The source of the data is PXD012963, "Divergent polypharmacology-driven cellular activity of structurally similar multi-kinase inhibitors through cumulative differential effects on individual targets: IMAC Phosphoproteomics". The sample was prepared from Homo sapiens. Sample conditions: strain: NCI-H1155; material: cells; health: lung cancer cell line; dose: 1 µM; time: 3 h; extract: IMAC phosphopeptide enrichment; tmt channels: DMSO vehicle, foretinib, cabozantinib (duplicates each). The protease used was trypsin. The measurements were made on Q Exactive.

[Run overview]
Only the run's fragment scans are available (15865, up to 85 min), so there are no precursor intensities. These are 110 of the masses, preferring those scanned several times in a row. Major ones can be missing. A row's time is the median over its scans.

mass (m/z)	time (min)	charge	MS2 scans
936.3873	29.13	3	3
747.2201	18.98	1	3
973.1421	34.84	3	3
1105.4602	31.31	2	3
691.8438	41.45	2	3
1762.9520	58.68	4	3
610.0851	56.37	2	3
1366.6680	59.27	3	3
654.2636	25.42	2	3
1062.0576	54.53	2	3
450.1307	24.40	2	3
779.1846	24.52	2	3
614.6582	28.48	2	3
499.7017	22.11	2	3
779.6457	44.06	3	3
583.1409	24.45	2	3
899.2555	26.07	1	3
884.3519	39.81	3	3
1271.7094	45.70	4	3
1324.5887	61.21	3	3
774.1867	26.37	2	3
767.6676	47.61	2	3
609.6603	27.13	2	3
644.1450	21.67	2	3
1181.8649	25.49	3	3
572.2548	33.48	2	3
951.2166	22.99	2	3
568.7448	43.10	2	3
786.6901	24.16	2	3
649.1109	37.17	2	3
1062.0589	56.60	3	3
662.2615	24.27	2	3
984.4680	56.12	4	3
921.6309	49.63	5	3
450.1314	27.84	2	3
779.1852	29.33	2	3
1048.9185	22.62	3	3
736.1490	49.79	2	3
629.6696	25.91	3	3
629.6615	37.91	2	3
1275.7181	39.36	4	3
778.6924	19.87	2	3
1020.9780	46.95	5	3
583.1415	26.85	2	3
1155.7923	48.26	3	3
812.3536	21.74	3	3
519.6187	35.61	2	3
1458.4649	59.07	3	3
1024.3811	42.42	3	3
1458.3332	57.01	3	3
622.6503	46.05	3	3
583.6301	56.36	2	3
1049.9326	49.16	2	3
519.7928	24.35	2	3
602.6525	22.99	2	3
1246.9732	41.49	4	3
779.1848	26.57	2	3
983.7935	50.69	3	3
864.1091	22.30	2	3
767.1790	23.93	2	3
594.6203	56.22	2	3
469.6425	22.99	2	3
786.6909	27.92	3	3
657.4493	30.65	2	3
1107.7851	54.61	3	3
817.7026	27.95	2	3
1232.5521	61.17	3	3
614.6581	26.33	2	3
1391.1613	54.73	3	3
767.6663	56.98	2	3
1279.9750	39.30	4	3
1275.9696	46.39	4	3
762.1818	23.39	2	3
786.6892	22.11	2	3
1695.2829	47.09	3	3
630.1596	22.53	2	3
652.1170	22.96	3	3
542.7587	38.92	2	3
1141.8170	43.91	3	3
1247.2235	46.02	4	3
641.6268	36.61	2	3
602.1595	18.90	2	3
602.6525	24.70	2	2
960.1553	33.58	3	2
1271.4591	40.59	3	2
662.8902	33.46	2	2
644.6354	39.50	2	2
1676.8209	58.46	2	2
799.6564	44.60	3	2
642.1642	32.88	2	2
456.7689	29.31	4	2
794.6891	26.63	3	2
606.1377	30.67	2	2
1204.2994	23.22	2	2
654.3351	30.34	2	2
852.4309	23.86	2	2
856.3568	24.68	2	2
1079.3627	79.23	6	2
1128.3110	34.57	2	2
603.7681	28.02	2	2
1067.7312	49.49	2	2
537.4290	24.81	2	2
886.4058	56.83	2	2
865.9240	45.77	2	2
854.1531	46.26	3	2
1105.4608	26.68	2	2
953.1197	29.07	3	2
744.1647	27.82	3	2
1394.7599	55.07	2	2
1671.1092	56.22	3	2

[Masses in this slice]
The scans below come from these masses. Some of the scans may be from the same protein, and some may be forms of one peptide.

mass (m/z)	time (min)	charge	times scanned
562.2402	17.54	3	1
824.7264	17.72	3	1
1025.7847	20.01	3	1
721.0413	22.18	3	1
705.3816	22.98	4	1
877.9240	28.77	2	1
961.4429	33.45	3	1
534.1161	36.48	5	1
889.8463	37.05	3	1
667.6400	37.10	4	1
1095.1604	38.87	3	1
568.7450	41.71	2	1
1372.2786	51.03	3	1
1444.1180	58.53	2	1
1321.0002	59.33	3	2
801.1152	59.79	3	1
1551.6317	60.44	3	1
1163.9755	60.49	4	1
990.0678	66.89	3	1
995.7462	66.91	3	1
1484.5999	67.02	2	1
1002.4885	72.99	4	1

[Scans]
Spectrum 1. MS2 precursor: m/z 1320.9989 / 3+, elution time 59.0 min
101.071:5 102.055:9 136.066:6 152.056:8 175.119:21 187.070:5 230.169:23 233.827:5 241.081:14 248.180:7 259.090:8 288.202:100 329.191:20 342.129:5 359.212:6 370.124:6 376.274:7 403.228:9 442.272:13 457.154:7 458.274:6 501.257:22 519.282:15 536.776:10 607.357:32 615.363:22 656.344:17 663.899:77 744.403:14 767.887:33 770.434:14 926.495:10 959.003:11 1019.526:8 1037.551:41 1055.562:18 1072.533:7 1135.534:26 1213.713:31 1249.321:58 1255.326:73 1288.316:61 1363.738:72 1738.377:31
What it could be:
#1 (+229.16)-EVS(+79.97)SRPST(+79.97)PGLSVVSGISATSEDIPNK(+229.16)IEDLR isolated at M+2 (15%)
#2 (+229.16)-EVSS(+79.97)RPST(+79.97)PGLSVVSGISATSEDIPNK(+229.16)IEDLR isolated at M+2 (15%)
#3 (+229.16)-EVS(+79.97)SRPSTPGLSVVS(+79.97)GISATSEDIPNK(+229.16)IEDLR isolated at M+2 (10%)
#4 (+229.16)-EVSS(+79.97)RPSTPGLSVVS(+79.97)GISATSEDIPNK(+229.16)IEDLR isolated at M+2 (5%)
Protein: GTPase-activating protein and VPS9 domain-containing protein 1 (GAPVD1, Q14C86), if the peptide is right
Fragment matches under the best match:
- 102.055: imm. E
- 175.119: y1
- 230.169: cleaved tag
- 288.202: y2
- 359.212: b1
- 403.228: y3
- 607.357: y8++
- 663.899: y9++
- 770.434: b5-H3PO4
- 959.003: y15++
- 1135.534: b8-H3PO4
- 1213.713: y8
- 1363.738: y24++

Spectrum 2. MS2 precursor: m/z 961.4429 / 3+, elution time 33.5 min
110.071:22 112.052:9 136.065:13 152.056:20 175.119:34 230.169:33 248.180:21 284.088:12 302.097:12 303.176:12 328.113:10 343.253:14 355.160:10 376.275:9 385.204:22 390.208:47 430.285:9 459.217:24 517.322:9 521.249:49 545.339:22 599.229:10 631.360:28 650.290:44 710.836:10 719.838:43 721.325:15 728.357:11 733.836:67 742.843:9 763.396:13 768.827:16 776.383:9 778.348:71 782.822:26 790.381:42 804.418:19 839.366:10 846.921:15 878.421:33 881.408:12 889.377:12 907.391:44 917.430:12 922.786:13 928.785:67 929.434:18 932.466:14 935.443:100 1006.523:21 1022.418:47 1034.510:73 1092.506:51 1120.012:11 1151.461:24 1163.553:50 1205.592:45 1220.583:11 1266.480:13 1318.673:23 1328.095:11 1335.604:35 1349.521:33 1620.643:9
What it could be:
#1 (+229.16)-TRS(+79.97)VEDDEEGHLIC(+57.02)QSGDVLSAR (45%)
#2 (+229.16)-T(+79.97)RSVEDDEEGHLIC(+57.02)QSGDVLSAR (45%)
Protein: Dual specificity protein kinase CLK1 (CLK1, P49759)
Fragment matches under the best match:
- 110.071: imm. H
- 175.119: y1
- 230.169: cleaved tag
- 385.204: internal GDVL
- 545.339: y5
- 733.836: b11-H3PO4++
- 782.822: b11++
- 790.381: b12-H3PO4++
- 804.418: y8
- 839.366: b12++
- 846.921: b13-H3PO4++
- 928.785: parent-H3PO4+++
- 1092.506: y10
- 1205.592: y11
- 1318.673: y12

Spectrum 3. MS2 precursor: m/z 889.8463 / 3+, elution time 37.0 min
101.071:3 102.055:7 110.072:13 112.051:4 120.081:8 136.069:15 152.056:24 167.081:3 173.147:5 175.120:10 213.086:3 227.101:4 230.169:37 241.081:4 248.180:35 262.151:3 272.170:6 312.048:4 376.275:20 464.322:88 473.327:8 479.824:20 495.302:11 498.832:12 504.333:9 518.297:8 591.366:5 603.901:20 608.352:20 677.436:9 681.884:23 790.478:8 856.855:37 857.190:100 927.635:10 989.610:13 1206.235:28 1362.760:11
What it could be:
#1 (+229.16)-SK(+229.16)ESVPEFPLS(+79.97)PPK(+229.16)K(+229.16) isolated at M+1 (90%)
Protein: Stathmin (STMN1, P16949)
Fragment matches:
- 102.055: imm. E
- 120.081: imm. F
- 227.101: internal PE
- 230.169: cleaved tag
- 376.275: y1
- 464.322: y4++
- 495.302: b5++
- 498.832: y5-H3PO4++
- 603.901: y7-H3PO4++
- 608.352: b7++
- 677.436: y8-H3PO4++
- 681.884: b8++
- 790.478: y10-H3PO4++
- 856.855: parent-H3PO4+++
- 857.190: parent-H3PO4+++ iso1
- 927.635: y4
- 1362.760: b8

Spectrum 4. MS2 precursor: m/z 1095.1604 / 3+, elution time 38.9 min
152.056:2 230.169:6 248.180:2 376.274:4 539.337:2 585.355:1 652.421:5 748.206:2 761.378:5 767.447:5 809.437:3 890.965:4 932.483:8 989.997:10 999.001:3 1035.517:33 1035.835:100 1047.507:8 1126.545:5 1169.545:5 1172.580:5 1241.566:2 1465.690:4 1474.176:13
What it could be:
#1 (+229.16)-ERMDEEQK(+229.16)LY(+79.97)T(+79.97)DDEDDIYK(+229.16) isolated at M+1 (85%)
Protein: Secretogranin-2 (SCG2, P13521)
Fragment matches:
- 230.169: cleaved tag
- 376.274: y1
- 539.337: y2
- 652.421: y3
- 761.378: b4
- 767.447: y4
- 809.437: b9++
- 1126.545: y7
- 1241.566: y8

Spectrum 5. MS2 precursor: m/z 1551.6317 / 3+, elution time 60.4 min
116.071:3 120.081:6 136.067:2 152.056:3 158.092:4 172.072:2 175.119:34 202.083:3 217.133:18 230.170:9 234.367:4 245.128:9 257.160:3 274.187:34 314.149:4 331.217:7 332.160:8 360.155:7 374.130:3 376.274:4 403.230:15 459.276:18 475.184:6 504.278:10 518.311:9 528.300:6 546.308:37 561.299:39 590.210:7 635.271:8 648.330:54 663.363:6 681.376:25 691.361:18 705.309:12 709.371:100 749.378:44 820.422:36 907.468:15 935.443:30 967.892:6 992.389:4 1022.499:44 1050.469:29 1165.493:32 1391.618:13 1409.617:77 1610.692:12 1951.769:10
What it could be:
#1 (+229.16)-TQSYPTDWS(+79.97)DDESNNPFSSTDANGDSNPFDDDATSGTEVR isolated at M+2 (20%)
#2 (+229.16)-TQSYPTDWS(+79.97)DDESNNPFSSTDAN(+0.98)GDSNPFDDDATSGTEVR isolated at M+1 (15%)
#3 (+229.16)-TQSYPTDWSDDESNNPFS(+79.97)STDANGDSNPFDDDATSGTEVR isolated at M+2 (15%)
#4 (+229.16)-TQSYPTDWSDDESNNPFSS(+79.97)TDANGDSNPFDDDATSGTEVR isolated at M+2 (15%)
Protein: Protein kinase C and casein kinase substrate in neurons protein 2 (PACSIN2, Q9UNF0), if the peptide is right
Fragment matches under the best match:
- 120.081: imm. F
- 158.092: y1-NH3
- 172.072: internal NG
- 175.119: y1
- 202.083: internal SN
- 217.133: internal PF-CO
- 230.170: cleaved tag
- 245.128: internal PF
- 257.160: y2-NH3
- 274.187: y2
- 314.149: internal PFS-H2O
- 331.217: b1
- 332.160: internal PFS
- 360.155: internal PFD
- 374.130: internal NGDS
- 403.230: y3
- 459.276: b2
- 475.184: internal PFDD
- 504.278: y4
- 518.311: a3
- 528.300: b3-H2O
- 546.308: b3
- 561.299: y5
- 590.210: internal PFDDD
- 635.271: internal PFSSTD
- 648.330: y6
- 681.376: a4
- 691.361: b4-H2O
- 705.309: y13++
- 709.371: b4
- 749.378: y7
- 820.422: y8
- 907.468: b6
- 935.443: y9
- 1022.499: b7
- 1050.469: y10
- 1165.493: y11
- 1391.618: y13-H2O
- 1409.617: y13
- 1610.692: y15

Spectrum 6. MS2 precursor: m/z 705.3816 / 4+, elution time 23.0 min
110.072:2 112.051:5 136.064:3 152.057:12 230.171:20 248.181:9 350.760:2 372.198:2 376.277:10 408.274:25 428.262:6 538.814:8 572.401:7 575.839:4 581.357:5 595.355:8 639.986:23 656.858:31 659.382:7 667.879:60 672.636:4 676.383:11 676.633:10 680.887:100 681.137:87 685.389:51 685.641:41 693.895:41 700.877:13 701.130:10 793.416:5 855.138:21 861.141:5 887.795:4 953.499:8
What it could be:
#1 (+229.16)-IK(+229.16)DTC(+57.02)IQS(+79.97)PSK(+229.16)EC(+57.02)QK(+229.16) (99%)
Protein: Centromere protein C (CENPC, Q03188)
Fragment matches:
- 230.171: cleaved tag
- 350.760: b2++
- 376.277: y1
- 408.274: b3++
- 538.814: b5++
- 575.839: y5++
- 595.355: b6++
- 659.382: b7++
- 667.879: y7++
- 680.887: parent-H3PO4++++
- 681.137: parent-H3PO4++++ iso1
- 693.895: b8-H3PO4++
- 700.877: parent-H2O++++
- 701.130: parent-NH3++++
- 793.416: y4
- 953.499: y12-H3PO4++

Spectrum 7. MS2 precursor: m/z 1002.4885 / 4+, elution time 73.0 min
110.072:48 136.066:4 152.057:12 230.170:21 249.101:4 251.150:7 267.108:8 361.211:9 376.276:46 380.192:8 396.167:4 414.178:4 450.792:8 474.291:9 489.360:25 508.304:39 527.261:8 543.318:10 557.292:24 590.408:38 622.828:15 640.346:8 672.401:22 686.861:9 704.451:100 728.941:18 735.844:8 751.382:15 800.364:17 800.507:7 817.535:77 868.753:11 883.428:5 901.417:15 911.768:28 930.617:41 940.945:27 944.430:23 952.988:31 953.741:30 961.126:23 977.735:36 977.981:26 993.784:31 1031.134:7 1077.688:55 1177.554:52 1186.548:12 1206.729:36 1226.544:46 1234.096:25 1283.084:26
What it could be:
#1 (+229.16)-MLS(+79.97)K(+229.16)DC(+57.02)S(+79.97)QEYTDSTGIDLHEFLINTLK(+229.16) isolated at M+1 (85%)
#2 (+229.16)-MLS(+79.97)K(+229.16)DC(+57.02)SQEYTDS(+79.97)TGIDLHEFLINTLK(+229.16) isolated at M+1 (5%)
Protein: cAMP-regulated phosphoprotein 21 (ARPP21, Q9UBL0)
Fragment matches under the best match:
- 110.072: imm. H
- 230.170: cleaved tag
- 251.150: internal LH
- 267.108: internal HE
- 361.211: b1
- 376.276: y1
- 380.192: internal LHE
- 396.167: internal HEF-H2O
- 414.178: internal HEF
- 450.792: b4-H3PO4++
- 474.291: b2
- 489.360: y2
- 508.304: b5-H3PO4++
- 527.261: internal LHEF
- 543.318: b3-H3PO4
- 557.292: b5++
- 590.408: y3
- 672.401: y9++
- 704.451: y4
- 728.941: y10++
- 735.844: b8-H3PO4++
- 800.364: b9-H3PO4++
- 800.507: y5-NH3
- 817.535: y5
- 930.617: y6
- 977.735: parent-H3PO4++++
- 977.981: parent-H3PO4++++ iso1
- 1077.688: y7
- 1206.729: y8
- 1226.544: b17-H3PO4++
- 1283.084: b18-H3PO4++

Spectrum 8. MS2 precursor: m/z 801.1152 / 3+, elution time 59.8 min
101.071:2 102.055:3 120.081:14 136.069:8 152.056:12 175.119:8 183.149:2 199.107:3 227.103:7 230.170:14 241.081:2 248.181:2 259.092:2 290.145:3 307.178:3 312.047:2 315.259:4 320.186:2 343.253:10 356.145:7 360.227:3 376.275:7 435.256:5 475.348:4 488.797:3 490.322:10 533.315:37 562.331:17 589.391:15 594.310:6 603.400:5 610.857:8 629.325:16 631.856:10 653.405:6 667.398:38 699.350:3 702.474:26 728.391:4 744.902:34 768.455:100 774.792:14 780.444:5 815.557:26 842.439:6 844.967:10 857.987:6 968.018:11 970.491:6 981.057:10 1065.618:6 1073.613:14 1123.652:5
What it could be:
#1 (+229.16)-LFVLLPEQS(+79.97)PVSYSK(+229.16)R (99%)
Protein: Ubiquitin carboxyl-terminal hydrolase 47 (USP47, Q96K76)
Fragment matches:
- 101.071: imm. Q
- 102.055: imm. E
- 120.081: imm. F
- 175.119: y1
- 199.107: internal PE-CO
- 227.103: internal PE
- 230.170: cleaved tag
- 315.259: a1
- 343.253: b1
- 360.227: internal FVL
- 435.256: y5++
- 490.322: b2
- 533.315: y7++
- 589.391: b3
- 631.856: y9-H3PO4++
- 702.474: b4
- 744.902: y11-H3PO4++
- 768.455: parent-H3PO4+++
- 815.557: b5
- 857.987: y13-H3PO4++
- 981.057: y15-H3PO4++
- 1065.618: y7

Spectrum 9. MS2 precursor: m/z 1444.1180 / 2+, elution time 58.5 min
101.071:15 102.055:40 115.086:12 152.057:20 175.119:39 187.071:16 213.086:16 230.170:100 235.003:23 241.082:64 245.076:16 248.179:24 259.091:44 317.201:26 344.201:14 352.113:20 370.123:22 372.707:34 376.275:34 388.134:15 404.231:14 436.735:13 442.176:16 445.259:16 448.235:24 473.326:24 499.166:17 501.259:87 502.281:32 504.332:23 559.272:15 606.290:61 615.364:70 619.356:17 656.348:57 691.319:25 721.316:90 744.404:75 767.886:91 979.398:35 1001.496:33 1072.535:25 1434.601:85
What it could be:
#1 (+229.16)-SSSDDEEQLTELDEEMENEIC(+57.02)R (90%)
Protein: Protein SAAL1 (SAAL1, Q96ER3)
Fragment matches:
- 101.071: imm. Q
- 102.055: imm. E
- 175.119: y1
- 230.170: cleaved tag
- 317.201: b1
- 404.231: b2
- 448.235: y3
- 559.272: y4-H2O
- 606.290: b4
- 691.319: y5
- 721.316: b5
- 979.398: b7

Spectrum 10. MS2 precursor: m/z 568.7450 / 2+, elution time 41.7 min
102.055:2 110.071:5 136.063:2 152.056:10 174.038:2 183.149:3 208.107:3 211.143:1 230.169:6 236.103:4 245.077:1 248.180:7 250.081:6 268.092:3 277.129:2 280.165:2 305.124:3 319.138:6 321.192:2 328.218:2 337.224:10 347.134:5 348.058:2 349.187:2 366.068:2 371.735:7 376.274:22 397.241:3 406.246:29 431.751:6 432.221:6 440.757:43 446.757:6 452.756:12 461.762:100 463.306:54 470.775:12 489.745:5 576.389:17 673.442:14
What it could be:
#1 (+42.01)-SS(+79.97)S(+79.97)PLSK(+229.16) (60%)
#2 (+42.01)-S(+79.97)SS(+79.97)PLSK(+229.16) (40%)
Protein: Ubiquitin-like modifier-activating enzyme 1 (UBA1, P22314) (or a close relative)
Fragment matches under the best match:
- 102.055: a1
- 230.169: cleaved tag
- 328.218: y4-H2O++
- 337.224: y4++
- 366.068: b3-H3PO4
- 371.735: y5-H3PO4++
- 376.274: y1
- 463.306: y2
- 576.389: y3
- 673.442: y4

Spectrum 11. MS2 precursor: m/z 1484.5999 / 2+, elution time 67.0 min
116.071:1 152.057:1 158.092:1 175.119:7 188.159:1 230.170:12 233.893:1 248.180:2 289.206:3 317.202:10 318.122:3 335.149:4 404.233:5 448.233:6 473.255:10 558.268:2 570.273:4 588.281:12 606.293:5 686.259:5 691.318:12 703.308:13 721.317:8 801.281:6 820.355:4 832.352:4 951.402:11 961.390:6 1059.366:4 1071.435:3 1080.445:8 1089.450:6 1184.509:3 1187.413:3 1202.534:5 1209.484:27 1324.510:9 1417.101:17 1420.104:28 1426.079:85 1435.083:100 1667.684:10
What it could be:
#1 (+229.16)-SSS(+79.97)DDEEQLTELDEEMENEIC(+57.02)R isolated at M+1 (95%)
Protein: Protein SAAL1 (SAAL1, Q96ER3)
Fragment matches:
- 158.092: y1-NH3
- 175.119: y1
- 230.170: cleaved tag
- 289.206: a1
- 317.202: b1
- 318.122: y2-NH3
- 335.149: y2
- 404.233: b2
- 448.233: y3
- 473.255: b3-H3PO4
- 588.281: b4-H3PO4
- 686.259: b4
- 691.318: y5
- 703.308: b5-H3PO4
- 801.281: b5
- 820.355: y6
- 832.352: b6-H3PO4
- 951.402: y7
- 961.390: b7-H3PO4
- 1059.366: b7
- 1080.445: y8
- 1089.450: b8-H3PO4
- 1202.534: b9-H3PO4
- 1209.484: y9
- 1324.510: y10
- 1667.684: y13

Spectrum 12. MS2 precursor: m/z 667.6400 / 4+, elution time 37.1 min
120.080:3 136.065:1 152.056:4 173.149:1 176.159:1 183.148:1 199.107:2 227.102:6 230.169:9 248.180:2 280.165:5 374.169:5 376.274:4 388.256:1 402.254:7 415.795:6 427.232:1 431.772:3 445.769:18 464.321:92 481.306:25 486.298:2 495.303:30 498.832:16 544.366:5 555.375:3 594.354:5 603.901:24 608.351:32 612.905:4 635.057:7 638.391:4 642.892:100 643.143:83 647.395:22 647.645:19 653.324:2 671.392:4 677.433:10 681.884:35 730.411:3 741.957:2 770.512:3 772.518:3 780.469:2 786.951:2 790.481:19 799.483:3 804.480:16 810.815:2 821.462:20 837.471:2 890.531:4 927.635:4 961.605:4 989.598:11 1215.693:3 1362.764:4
What it could be:
#1 (+229.16)-SK(+229.16)ESVPEFPLS(+79.97)PPK(+229.16)K(+229.16) isolated at M+1 (99%)
Protein: Stathmin (STMN1, P16949)
Fragment matches:
- 120.080: imm. F
- 199.107: internal PE-CO
- 227.102: internal PE
- 230.169: cleaved tag
- 374.169: internal PEF
- 376.274: y1
- 402.254: b3++
- 415.795: y3++
- 445.769: b4++
- 464.321: y4++
- 486.298: b5-H2O++
- 495.303: b5++
- 498.832: y5-H3PO4++
- 555.375: y6-H3PO4++
- 603.901: y7-H3PO4++
- 608.351: b7++
- 642.892: parent-H3PO4++++
- 643.143: parent-H3PO4++++ iso1
- 677.433: y8-H3PO4++
- 681.884: b8++
- 730.411: b9++
- 741.957: y9-H3PO4++
- 786.951: b10++
- 790.481: y10-H3PO4++
- 821.462: b11-H3PO4++
- 890.531: b4
- 927.635: y4
- 961.605: a5
- 989.598: b5
- 1215.693: b7
- 1362.764: b8

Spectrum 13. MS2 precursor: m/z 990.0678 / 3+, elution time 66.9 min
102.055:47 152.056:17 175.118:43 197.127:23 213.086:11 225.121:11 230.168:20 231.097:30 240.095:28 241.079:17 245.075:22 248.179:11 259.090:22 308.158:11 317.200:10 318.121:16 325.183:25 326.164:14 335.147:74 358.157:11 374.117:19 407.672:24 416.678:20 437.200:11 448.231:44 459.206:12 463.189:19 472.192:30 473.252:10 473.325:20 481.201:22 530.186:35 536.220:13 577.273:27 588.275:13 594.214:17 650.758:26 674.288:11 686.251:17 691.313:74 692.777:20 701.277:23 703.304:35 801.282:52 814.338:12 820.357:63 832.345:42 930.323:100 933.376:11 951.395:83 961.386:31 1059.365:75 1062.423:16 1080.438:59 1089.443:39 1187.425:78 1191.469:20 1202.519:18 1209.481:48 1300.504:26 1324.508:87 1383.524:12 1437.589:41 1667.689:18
What it could be:
#1 (+229.16)-SS(+79.97)SDDEEQLTELDEEMENEIC(+57.02)R isolated at M+1 (60%)
#2 (+229.16)-SSS(+79.97)DDEEQLTELDEEMENEIC(+57.02)R isolated at M+1 (35%)
Protein: Protein SAAL1 (SAAL1, Q96ER3)
Fragment matches under the best match:
- 102.055: imm. E
- 175.118: y1
- 213.086: internal TE-H2O
- 230.168: cleaved tag
- 231.097: internal TE
- 241.079: internal EE-H2O
- 245.075: internal DE
- 259.090: internal EE
- 317.200: b1
- 318.121: y2-NH3
- 335.147: y2
- 358.157: internal ELD
- 374.117: internal DEE
- 448.231: y3
- 459.206: internal TELD
- 473.252: b3-H3PO4
- 577.273: y4
- 588.275: b4-H3PO4
- 674.288: y5-NH3
- 686.251: b4
- 691.313: y5
- 703.304: b5-H3PO4
- 801.282: b5
- 820.357: y6
- 832.345: b6-H3PO4
- 930.323: b6
- 951.395: y7
- 961.386: b7-H3PO4
- 1059.365: b7
- 1062.423: y8-H2O
- 1080.438: y8
- 1089.443: b8-H3PO4
- 1187.425: b8
- 1191.469: y9-H2O
- 1202.519: b9-H3PO4
- 1209.481: y9
- 1300.504: b9
- 1324.508: y10
- 1437.589: y11
- 1667.689: y13

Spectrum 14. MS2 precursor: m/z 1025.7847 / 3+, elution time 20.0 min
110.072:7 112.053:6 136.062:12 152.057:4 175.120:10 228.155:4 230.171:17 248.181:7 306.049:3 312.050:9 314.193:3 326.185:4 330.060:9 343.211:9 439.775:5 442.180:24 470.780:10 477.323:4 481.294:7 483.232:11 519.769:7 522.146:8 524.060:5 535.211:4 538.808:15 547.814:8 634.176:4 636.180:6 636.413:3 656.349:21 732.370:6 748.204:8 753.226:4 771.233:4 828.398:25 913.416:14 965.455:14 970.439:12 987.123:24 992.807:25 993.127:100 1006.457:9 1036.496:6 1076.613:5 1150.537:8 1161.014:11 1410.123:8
What it could be:
#1 (+229.16)-LHRIET(+79.97)DEEESC(+57.02)DNAHGDANQPAR isolated at M+2 (98%)
Protein: Remodeling and spacing factor 1 (RSF1, Q96T23)
Fragment matches:
- 110.072: imm. H
- 175.120: y1
- 230.171: cleaved tag
- 326.185: y3-NH3
- 343.211: y3
- 439.775: b5++
- 481.294: b6-H3PO4++
- 483.232: y9++
- 538.808: b7-H3PO4++
- 636.413: b3
- 656.349: y6
- 732.370: b10-H3PO4++
- 828.398: y8
- 913.416: b13-H3PO4++
- 965.455: y9
- 970.439: b14-H3PO4++
- 1036.496: y10
- 1076.613: b7-H3PO4
- 1150.537: y11

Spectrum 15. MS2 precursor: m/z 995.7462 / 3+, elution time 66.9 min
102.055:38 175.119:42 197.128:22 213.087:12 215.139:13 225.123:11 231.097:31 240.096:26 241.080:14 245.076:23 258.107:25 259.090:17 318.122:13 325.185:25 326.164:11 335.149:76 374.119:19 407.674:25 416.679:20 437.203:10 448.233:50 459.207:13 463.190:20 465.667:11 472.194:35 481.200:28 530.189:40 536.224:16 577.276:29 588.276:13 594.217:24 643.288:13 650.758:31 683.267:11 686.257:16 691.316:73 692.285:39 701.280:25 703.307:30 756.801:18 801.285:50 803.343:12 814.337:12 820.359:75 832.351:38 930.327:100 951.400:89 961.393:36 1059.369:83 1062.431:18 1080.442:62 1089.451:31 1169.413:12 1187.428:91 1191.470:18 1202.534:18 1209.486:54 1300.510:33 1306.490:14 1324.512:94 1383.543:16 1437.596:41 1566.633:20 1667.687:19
What it could be:
#1 (+229.16)-SS(+79.97)SDDEEQLTELDEEM(+15.99)ENEIC(+57.02)R isolated at M+2 (45%)
#2 (+229.16)-S(+79.97)SSDDEEQLTELDEEM(+15.99)ENEIC(+57.02)R isolated at M+2 (25%)
#3 (+229.16)-SSS(+79.97)DDEEQLTELDEEM(+15.99)ENEIC(+57.02)R isolated at M+2 (25%)
Protein: Protein SAAL1 (SAAL1, Q96ER3)
Fragment matches under the best match:
- 102.055: imm. E
- 175.119: y1
- 197.128: internal LT-H2O
- 213.087: internal TE-H2O
- 215.139: internal LT
- 231.097: internal TE
- 240.096: internal EQ-H2O
- 241.080: internal EE-H2O
- 245.076: internal DE
- 258.107: internal EQ
- 259.090: internal EE
- 318.122: y2-NH3
- 335.149: y2
- 374.119: internal DEE
- 448.233: y3
- 459.207: internal TELD
- 577.276: y4
- 588.276: b4-H3PO4
- 686.257: b4
- 691.316: y5
- 703.307: b5-H3PO4
- 801.285: b5
- 820.359: y6
- 832.351: b6-H3PO4
- 930.327: b6
- 961.393: b7-H3PO4
- 1059.369: b7
- 1089.451: b8-H3PO4
- 1169.413: b8-H2O
- 1187.428: b8
- 1202.534: b9-H3PO4
- 1300.510: b9
- 1383.543: b10-H2O

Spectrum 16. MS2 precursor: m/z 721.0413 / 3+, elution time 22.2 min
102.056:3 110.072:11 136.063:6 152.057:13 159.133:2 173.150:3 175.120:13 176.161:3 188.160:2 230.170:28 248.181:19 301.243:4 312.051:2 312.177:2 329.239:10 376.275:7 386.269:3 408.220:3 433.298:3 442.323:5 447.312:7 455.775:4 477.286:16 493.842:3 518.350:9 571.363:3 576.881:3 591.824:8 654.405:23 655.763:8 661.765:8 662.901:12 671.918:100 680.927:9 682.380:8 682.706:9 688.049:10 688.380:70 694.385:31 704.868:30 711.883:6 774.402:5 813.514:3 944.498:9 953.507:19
What it could be:
#1 (+229.16)-VIET(+79.97)PENDFK(+229.16)HHR isolated at M+1 (99%)
Protein: Nuclear speckle splicing regulatory protein 1 (NSRP1, Q9H0G5)
Fragment matches:
- 102.056: imm. E
- 110.072: imm. H
- 175.120: y1
- 230.170: cleaved tag
- 301.243: a1
- 312.177: y2
- 329.239: b1
- 442.323: b2
- 477.286: y5++
- 571.363: b3
- 591.824: y7++
- 654.405: b4-H3PO4
- 688.049: parent-H3PO4+++
- 688.380: parent-H3PO4+++ iso1
- 704.868: y9++
- 944.498: b12-H3PO4++

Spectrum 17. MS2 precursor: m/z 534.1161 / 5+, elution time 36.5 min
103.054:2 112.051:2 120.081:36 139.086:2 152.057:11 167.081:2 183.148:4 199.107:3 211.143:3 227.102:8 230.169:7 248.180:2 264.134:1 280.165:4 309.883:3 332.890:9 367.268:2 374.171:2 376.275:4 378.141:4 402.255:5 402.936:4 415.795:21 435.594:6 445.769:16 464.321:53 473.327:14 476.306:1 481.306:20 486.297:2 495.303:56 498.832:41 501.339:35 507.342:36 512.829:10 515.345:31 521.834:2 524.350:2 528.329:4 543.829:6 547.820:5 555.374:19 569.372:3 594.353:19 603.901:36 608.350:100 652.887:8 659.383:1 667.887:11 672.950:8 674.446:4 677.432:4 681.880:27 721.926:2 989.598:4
What it could be:
#1 (+229.16)-SK(+229.16)ESVPEFPLS(+79.97)PPK(+229.16)K(+229.16) (99%)
Protein: Stathmin (STMN1, P16949)
Fragment matches:
- 120.081: imm. F
- 183.148: internal PL-CO
- 199.107: internal PE-CO
- 211.143: internal PL
- 227.102: internal PE
- 230.169: cleaved tag
- 309.883: y4+++
- 367.268: y2++
- 374.171: internal PEF
- 376.275: y1
- 378.141: internal PLS(+79.97)
- 402.255: b3++
- 415.795: y3++
- 435.594: y7+++
- 445.769: b4++
- 464.321: y4++
- 486.297: b5-H2O++
- 495.303: b5++
- 498.832: y5-H3PO4++
- 543.829: b6++
- 547.820: y5++
- 555.374: y6-H3PO4++
- 603.901: y7-H3PO4++
- 608.350: b7++
- 652.887: y7++
- 677.432: y8-H3PO4++
- 681.880: b8++
- 989.598: b5

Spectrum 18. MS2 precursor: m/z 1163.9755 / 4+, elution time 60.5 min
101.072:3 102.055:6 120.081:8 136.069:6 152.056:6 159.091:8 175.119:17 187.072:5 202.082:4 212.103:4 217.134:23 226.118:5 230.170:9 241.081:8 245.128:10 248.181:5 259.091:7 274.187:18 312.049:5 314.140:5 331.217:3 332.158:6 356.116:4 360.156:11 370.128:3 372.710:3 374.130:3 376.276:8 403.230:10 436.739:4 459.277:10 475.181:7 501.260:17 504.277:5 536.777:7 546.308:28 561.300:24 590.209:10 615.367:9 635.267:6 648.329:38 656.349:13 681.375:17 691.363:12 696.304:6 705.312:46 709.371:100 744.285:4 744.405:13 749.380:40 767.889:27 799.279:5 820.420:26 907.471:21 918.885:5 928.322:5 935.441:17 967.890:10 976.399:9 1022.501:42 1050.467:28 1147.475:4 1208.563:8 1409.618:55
What it could be:
#1 (+229.16)-TQSYPTDWS(+79.97)DDESNNPFSSTDANGDSNPFDDDATSGTEVR isolated at M+2 (20%)
#2 (+229.16)-TQSYPTDWSDDES(+79.97)NNPFSSTDANGDSNPFDDDATSGTEVR isolated at M+2 (20%)
#3 (+229.16)-TQSYPTDWSDDESNNPFS(+79.97)STDANGDSNPFDDDATSGTEVR isolated at M+2 (15%)
#4 (+229.16)-TQSYPTDWSDDESNNPFSS(+79.97)TDANGDSNPFDDDATSGTEVR isolated at M+2 (15%)
Protein: Protein kinase C and casein kinase substrate in neurons protein 2 (PACSIN2, Q9UNF0), if the peptide is right
Fragment matches under the best match:
- 101.072: imm. Q
- 102.055: imm. E
- 120.081: imm. F
- 159.091: imm. W
- 175.119: y1
- 187.072: internal DA
- 202.082: internal SN
- 212.103: internal NP
- 217.134: internal PF-CO
- 230.170: cleaved tag
- 245.128: internal PF
- 274.187: y2
- 331.217: b1
- 332.158: internal PFS
- 360.156: internal PFD
- 374.130: internal NGDS
- 403.230: y3
- 459.277: b2
- 475.181: internal PFDD
- 504.277: y4
- 546.308: b3
- 561.300: y5
- 590.209: internal PFDDD
- 635.267: internal PFSSTD
- 648.329: y6
- 681.375: a4
- 691.363: b4-H2O
- 696.304: y13-H2O++
- 705.312: y13++
- 709.371: b4
- 749.380: y7
- 820.420: y8
- 907.471: b6
- 935.441: y9
- 1022.501: b7
- 1050.467: y10
- 1147.475: y11-H2O
- 1409.618: y13

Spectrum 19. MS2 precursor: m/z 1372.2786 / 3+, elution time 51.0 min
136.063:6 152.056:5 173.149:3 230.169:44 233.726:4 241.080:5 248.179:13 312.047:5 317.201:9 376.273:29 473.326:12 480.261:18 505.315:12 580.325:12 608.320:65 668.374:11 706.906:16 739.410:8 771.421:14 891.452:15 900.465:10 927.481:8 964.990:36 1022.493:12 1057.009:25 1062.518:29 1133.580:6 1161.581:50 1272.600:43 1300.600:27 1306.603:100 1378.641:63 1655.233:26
What it could be:
#1 (+229.16)-SYQPWGNVPDANYT(+79.97)S(+79.97)DEEEEK(+229.16)QSTAYEK(+229.16) isolated at M+2 (60%)
#2 (+229.16)-SYQPWGNVPDANY(+79.97)TS(+79.97)DEEEEK(+229.16)QSTAYEK(+229.16) isolated at M+2 (30%)
Protein: Serine/threonine-protein kinase 33 (STK33, Q9BYT3)
Fragment matches under the best match:
- 230.169: cleaved tag
- 317.201: b1
- 376.273: y1
- 480.261: b2
- 505.315: y2
- 580.325: a3
- 608.320: b3
- 668.374: y3
- 706.906: y8++
- 739.410: y4
- 771.421: y9++
- 891.452: b5
- 900.465: y11++
- 927.481: y6
- 964.990: y12++
- 1022.493: y13++
- 1057.009: y14-H3PO4++
- 1062.518: b7
- 1133.580: a8
- 1161.581: b8

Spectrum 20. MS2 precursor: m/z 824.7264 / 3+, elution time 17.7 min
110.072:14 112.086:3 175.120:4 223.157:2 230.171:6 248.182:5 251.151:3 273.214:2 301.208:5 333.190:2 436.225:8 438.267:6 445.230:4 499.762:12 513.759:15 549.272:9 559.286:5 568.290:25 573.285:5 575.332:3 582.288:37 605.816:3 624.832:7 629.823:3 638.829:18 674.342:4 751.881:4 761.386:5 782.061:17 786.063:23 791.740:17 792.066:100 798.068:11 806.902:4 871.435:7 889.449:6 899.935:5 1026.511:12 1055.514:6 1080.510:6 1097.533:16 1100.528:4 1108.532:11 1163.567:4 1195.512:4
What it could be:
#1 (+229.16)-AHHGEAGHHLPEPS(+79.97)SRETGR isolated at M+1 (50%)
#2 (+229.16)-AHHGEAGHHLPEPSS(+79.97)RETGR isolated at M+1 (45%)
Protein: Stanniocalcin-2 (STC2, O76061)
Fragment matches under the best match:
- 110.072: imm. H
- 112.086: imm. R-NH3
- 175.120: y1
- 223.157: internal HL-CO
- 230.171: cleaved tag
- 251.151: internal HL
- 273.214: a1
- 301.208: b1
- 333.190: y3
- 436.225: b7-H2O++
- 438.267: b2
- 445.230: b7++
- 513.759: b8++
- 549.272: y10-H3PO4++
- 573.285: b9-H2O++
- 575.332: b3
- 582.288: b9++
- 605.816: y11-H3PO4++
- 629.823: b10-H2O++
- 638.829: b10++
- 674.342: y12-H3PO4++
- 751.881: b12++
- 761.386: b5
- 791.740: parent-H3PO4+++
- 806.902: y15-H3PO4++
- 871.435: b7-H2O
- 889.449: b7
- 899.935: y17-H3PO4++
- 1026.511: b8
- 1097.533: y10-H3PO4
- 1163.567: b9
- 1195.512: y10

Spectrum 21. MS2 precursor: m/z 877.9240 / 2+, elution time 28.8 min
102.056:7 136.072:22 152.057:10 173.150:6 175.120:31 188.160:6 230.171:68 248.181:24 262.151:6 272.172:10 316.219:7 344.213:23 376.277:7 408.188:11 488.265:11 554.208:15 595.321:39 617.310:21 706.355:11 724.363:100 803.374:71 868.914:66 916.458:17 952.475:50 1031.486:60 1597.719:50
What it could be:
#1 (+229.16)-NGSEADIDEGLYSR (99%)
Protein: Ubiquitin-like modifier-activating enzyme 1 (UBA1, P22314)
Fragment matches:
- 102.056: imm. E
- 175.120: y1
- 230.171: cleaved tag
- 262.151: y2
- 316.219: a1
- 344.213: b1
- 408.188: y3-NH3
- 488.265: b3
- 595.321: y5
- 617.310: b4
- 706.355: y6-H2O
- 724.363: y6
- 803.374: b6
- 868.914: parent-H2O++
- 916.458: b7
- 952.475: y8
- 1031.486: b8

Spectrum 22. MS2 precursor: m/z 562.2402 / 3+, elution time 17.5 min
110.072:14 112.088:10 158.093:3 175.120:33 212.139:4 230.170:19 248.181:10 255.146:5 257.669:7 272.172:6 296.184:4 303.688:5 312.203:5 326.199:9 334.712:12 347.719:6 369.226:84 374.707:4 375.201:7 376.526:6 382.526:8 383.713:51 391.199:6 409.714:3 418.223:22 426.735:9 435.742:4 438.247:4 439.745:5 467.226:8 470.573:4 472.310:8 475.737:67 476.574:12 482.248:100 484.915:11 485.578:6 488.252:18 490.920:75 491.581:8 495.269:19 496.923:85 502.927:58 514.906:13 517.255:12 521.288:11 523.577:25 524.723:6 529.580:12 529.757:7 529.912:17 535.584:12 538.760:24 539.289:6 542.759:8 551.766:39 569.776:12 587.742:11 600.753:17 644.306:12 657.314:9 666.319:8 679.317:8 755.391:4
What it could be:
#1 (+229.16)-GARHDS(+79.97)DTS(+79.97)PPR (98%)
Protein: BUD13 homolog (BUD13, Q9BRD0)
Fragment matches:
- 110.072: imm. H
- 112.088: imm. R-NH3
- 158.093: y1-NH3
- 175.120: y1
- 230.170: cleaved tag
- 255.146: y2-NH3
- 257.669: b3++
- 272.172: y2
- 326.199: b4++
- 369.226: y3
- 374.707: b5-H2O++
- 375.201: b5-NH3++
- 383.713: b5++
- 418.223: b6-H3PO4++
- 438.247: y4-H3PO4
- 475.737: b7-H3PO4++
- 524.723: b7++
- 529.580: parent-H3PO4+++
- 529.912: parent-H3PO4+++ iso1

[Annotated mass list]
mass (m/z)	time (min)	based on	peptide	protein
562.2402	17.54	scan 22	(+229.16)-GARHDS(+79.97)DTS(+79.97)PPR	BUD13
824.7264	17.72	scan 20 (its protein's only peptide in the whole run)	(+229.16)-AHHGEAGHHLPEPS(+79.97)SRETGR isolated at M+1 (site uncertain)	STC2 (rests on one peptide)
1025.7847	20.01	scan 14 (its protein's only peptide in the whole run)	(+229.16)-LHRIET(+79.97)DEEESC(+57.02)DNAHGDANQPAR isolated at M+2	RSF1 (rests on one peptide)
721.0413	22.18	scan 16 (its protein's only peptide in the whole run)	(+229.16)-VIET(+79.97)PENDFK(+229.16)HHR isolated at M+1	NSRP1 (rests on one peptide)
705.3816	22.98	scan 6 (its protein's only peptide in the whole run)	(+229.16)-IK(+229.16)DTC(+57.02)IQS(+79.97)PSK(+229.16)EC(+57.02)QK(+229.16)	CENPC (rests on one peptide)
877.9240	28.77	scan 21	(+229.16)-NGSEADIDEGLYSR	UBA1
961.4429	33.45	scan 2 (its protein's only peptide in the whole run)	(+229.16)-TRS(+79.97)VEDDEEGHLIC(+57.02)QSGDVLSAR (site uncertain)	CLK1 (rests on one peptide)
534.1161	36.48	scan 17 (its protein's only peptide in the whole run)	(+229.16)-SK(+229.16)ESVPEFPLS(+79.97)PPK(+229.16)K(+229.16)	STMN1 (rests on one peptide)
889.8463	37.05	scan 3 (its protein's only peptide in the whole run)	(+229.16)-SK(+229.16)ESVPEFPLS(+79.97)PPK(+229.16)K(+229.16) isolated at M+1	STMN1 (rests on one peptide)
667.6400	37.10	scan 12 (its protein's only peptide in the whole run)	(+229.16)-SK(+229.16)ESVPEFPLS(+79.97)PPK(+229.16)K(+229.16) isolated at M+1	STMN1 (rests on one peptide)
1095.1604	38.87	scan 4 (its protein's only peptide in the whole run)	(+229.16)-ERMDEEQK(+229.16)LY(+79.97)T(+79.97)DDEDDIYK(+229.16) isolated at M+1	SCG2 (rests on one peptide)
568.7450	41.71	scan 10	(+42.01)-SS(+79.97)S(+79.97)PLSK(+229.16) (site uncertain)	UBA1 (or a close relative)
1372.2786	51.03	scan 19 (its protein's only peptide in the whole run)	(+229.16)-SYQPWGNVPDANYT(+79.97)S(+79.97)DEEEEK(+229.16)QSTAYEK(+229.16) isolated at M+2 (site uncertain)	STK33 (rests on one peptide)
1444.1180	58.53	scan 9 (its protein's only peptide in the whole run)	(+229.16)-SSSDDEEQLTELDEEMENEIC(+57.02)R	SAAL1 (rests on one peptide)
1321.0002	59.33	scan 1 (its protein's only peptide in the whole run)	(+229.16)-EVS(+79.97)SRPST(+79.97)PGLSVVSGISATSEDIPNK(+229.16)IEDLR isolated at M+2 (only a guess)	GAPVD1, if the peptide is right (rests on one peptide)
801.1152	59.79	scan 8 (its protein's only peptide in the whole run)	(+229.16)-LFVLLPEQS(+79.97)PVSYSK(+229.16)R	USP47 (rests on one peptide)
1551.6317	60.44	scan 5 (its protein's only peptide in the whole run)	(+229.16)-TQSYPTDWS(+79.97)DDESNNPFSSTDANGDSNPFDDDATSGTEVR isolated at M+2 (only a guess)	PACSIN2, if the peptide is right (rests on one peptide)
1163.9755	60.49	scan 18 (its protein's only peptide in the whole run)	(+229.16)-TQSYPTDWS(+79.97)DDESNNPFSSTDANGDSNPFDDDATSGTEVR isolated at M+2 (only a guess)	PACSIN2, if the peptide is right (rests on one peptide)
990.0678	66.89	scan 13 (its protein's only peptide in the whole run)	(+229.16)-SS(+79.97)SDDEEQLTELDEEMENEIC(+57.02)R isolated at M+1 (site uncertain)	SAAL1 (rests on one peptide)
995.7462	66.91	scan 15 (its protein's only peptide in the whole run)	(+229.16)-SS(+79.97)SDDEEQLTELDEEM(+15.99)ENEIC(+57.02)R isolated at M+2 (site uncertain)	SAAL1 (rests on one peptide)
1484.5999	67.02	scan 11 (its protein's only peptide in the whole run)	(+229.16)-SSS(+79.97)DDEEQLTELDEEMENEIC(+57.02)R isolated at M+1	SAAL1 (rests on one peptide)
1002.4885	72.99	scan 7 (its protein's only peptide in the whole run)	(+229.16)-MLS(+79.97)K(+229.16)DC(+57.02)S(+79.97)QEYTDSTGIDLHEFLINTLK(+229.16) isolated at M+1 (site uncertain)	ARPP21 (rests on one peptide)

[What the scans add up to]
- Scans 10 and 21: 2 peptides of Ubiquitin-like modifier-activating enzyme 1 (UBA1, P22314). These scans cover residues 2-8 and 44-57 of its 1058 residues. 1 of the peptides could also come from a close relative.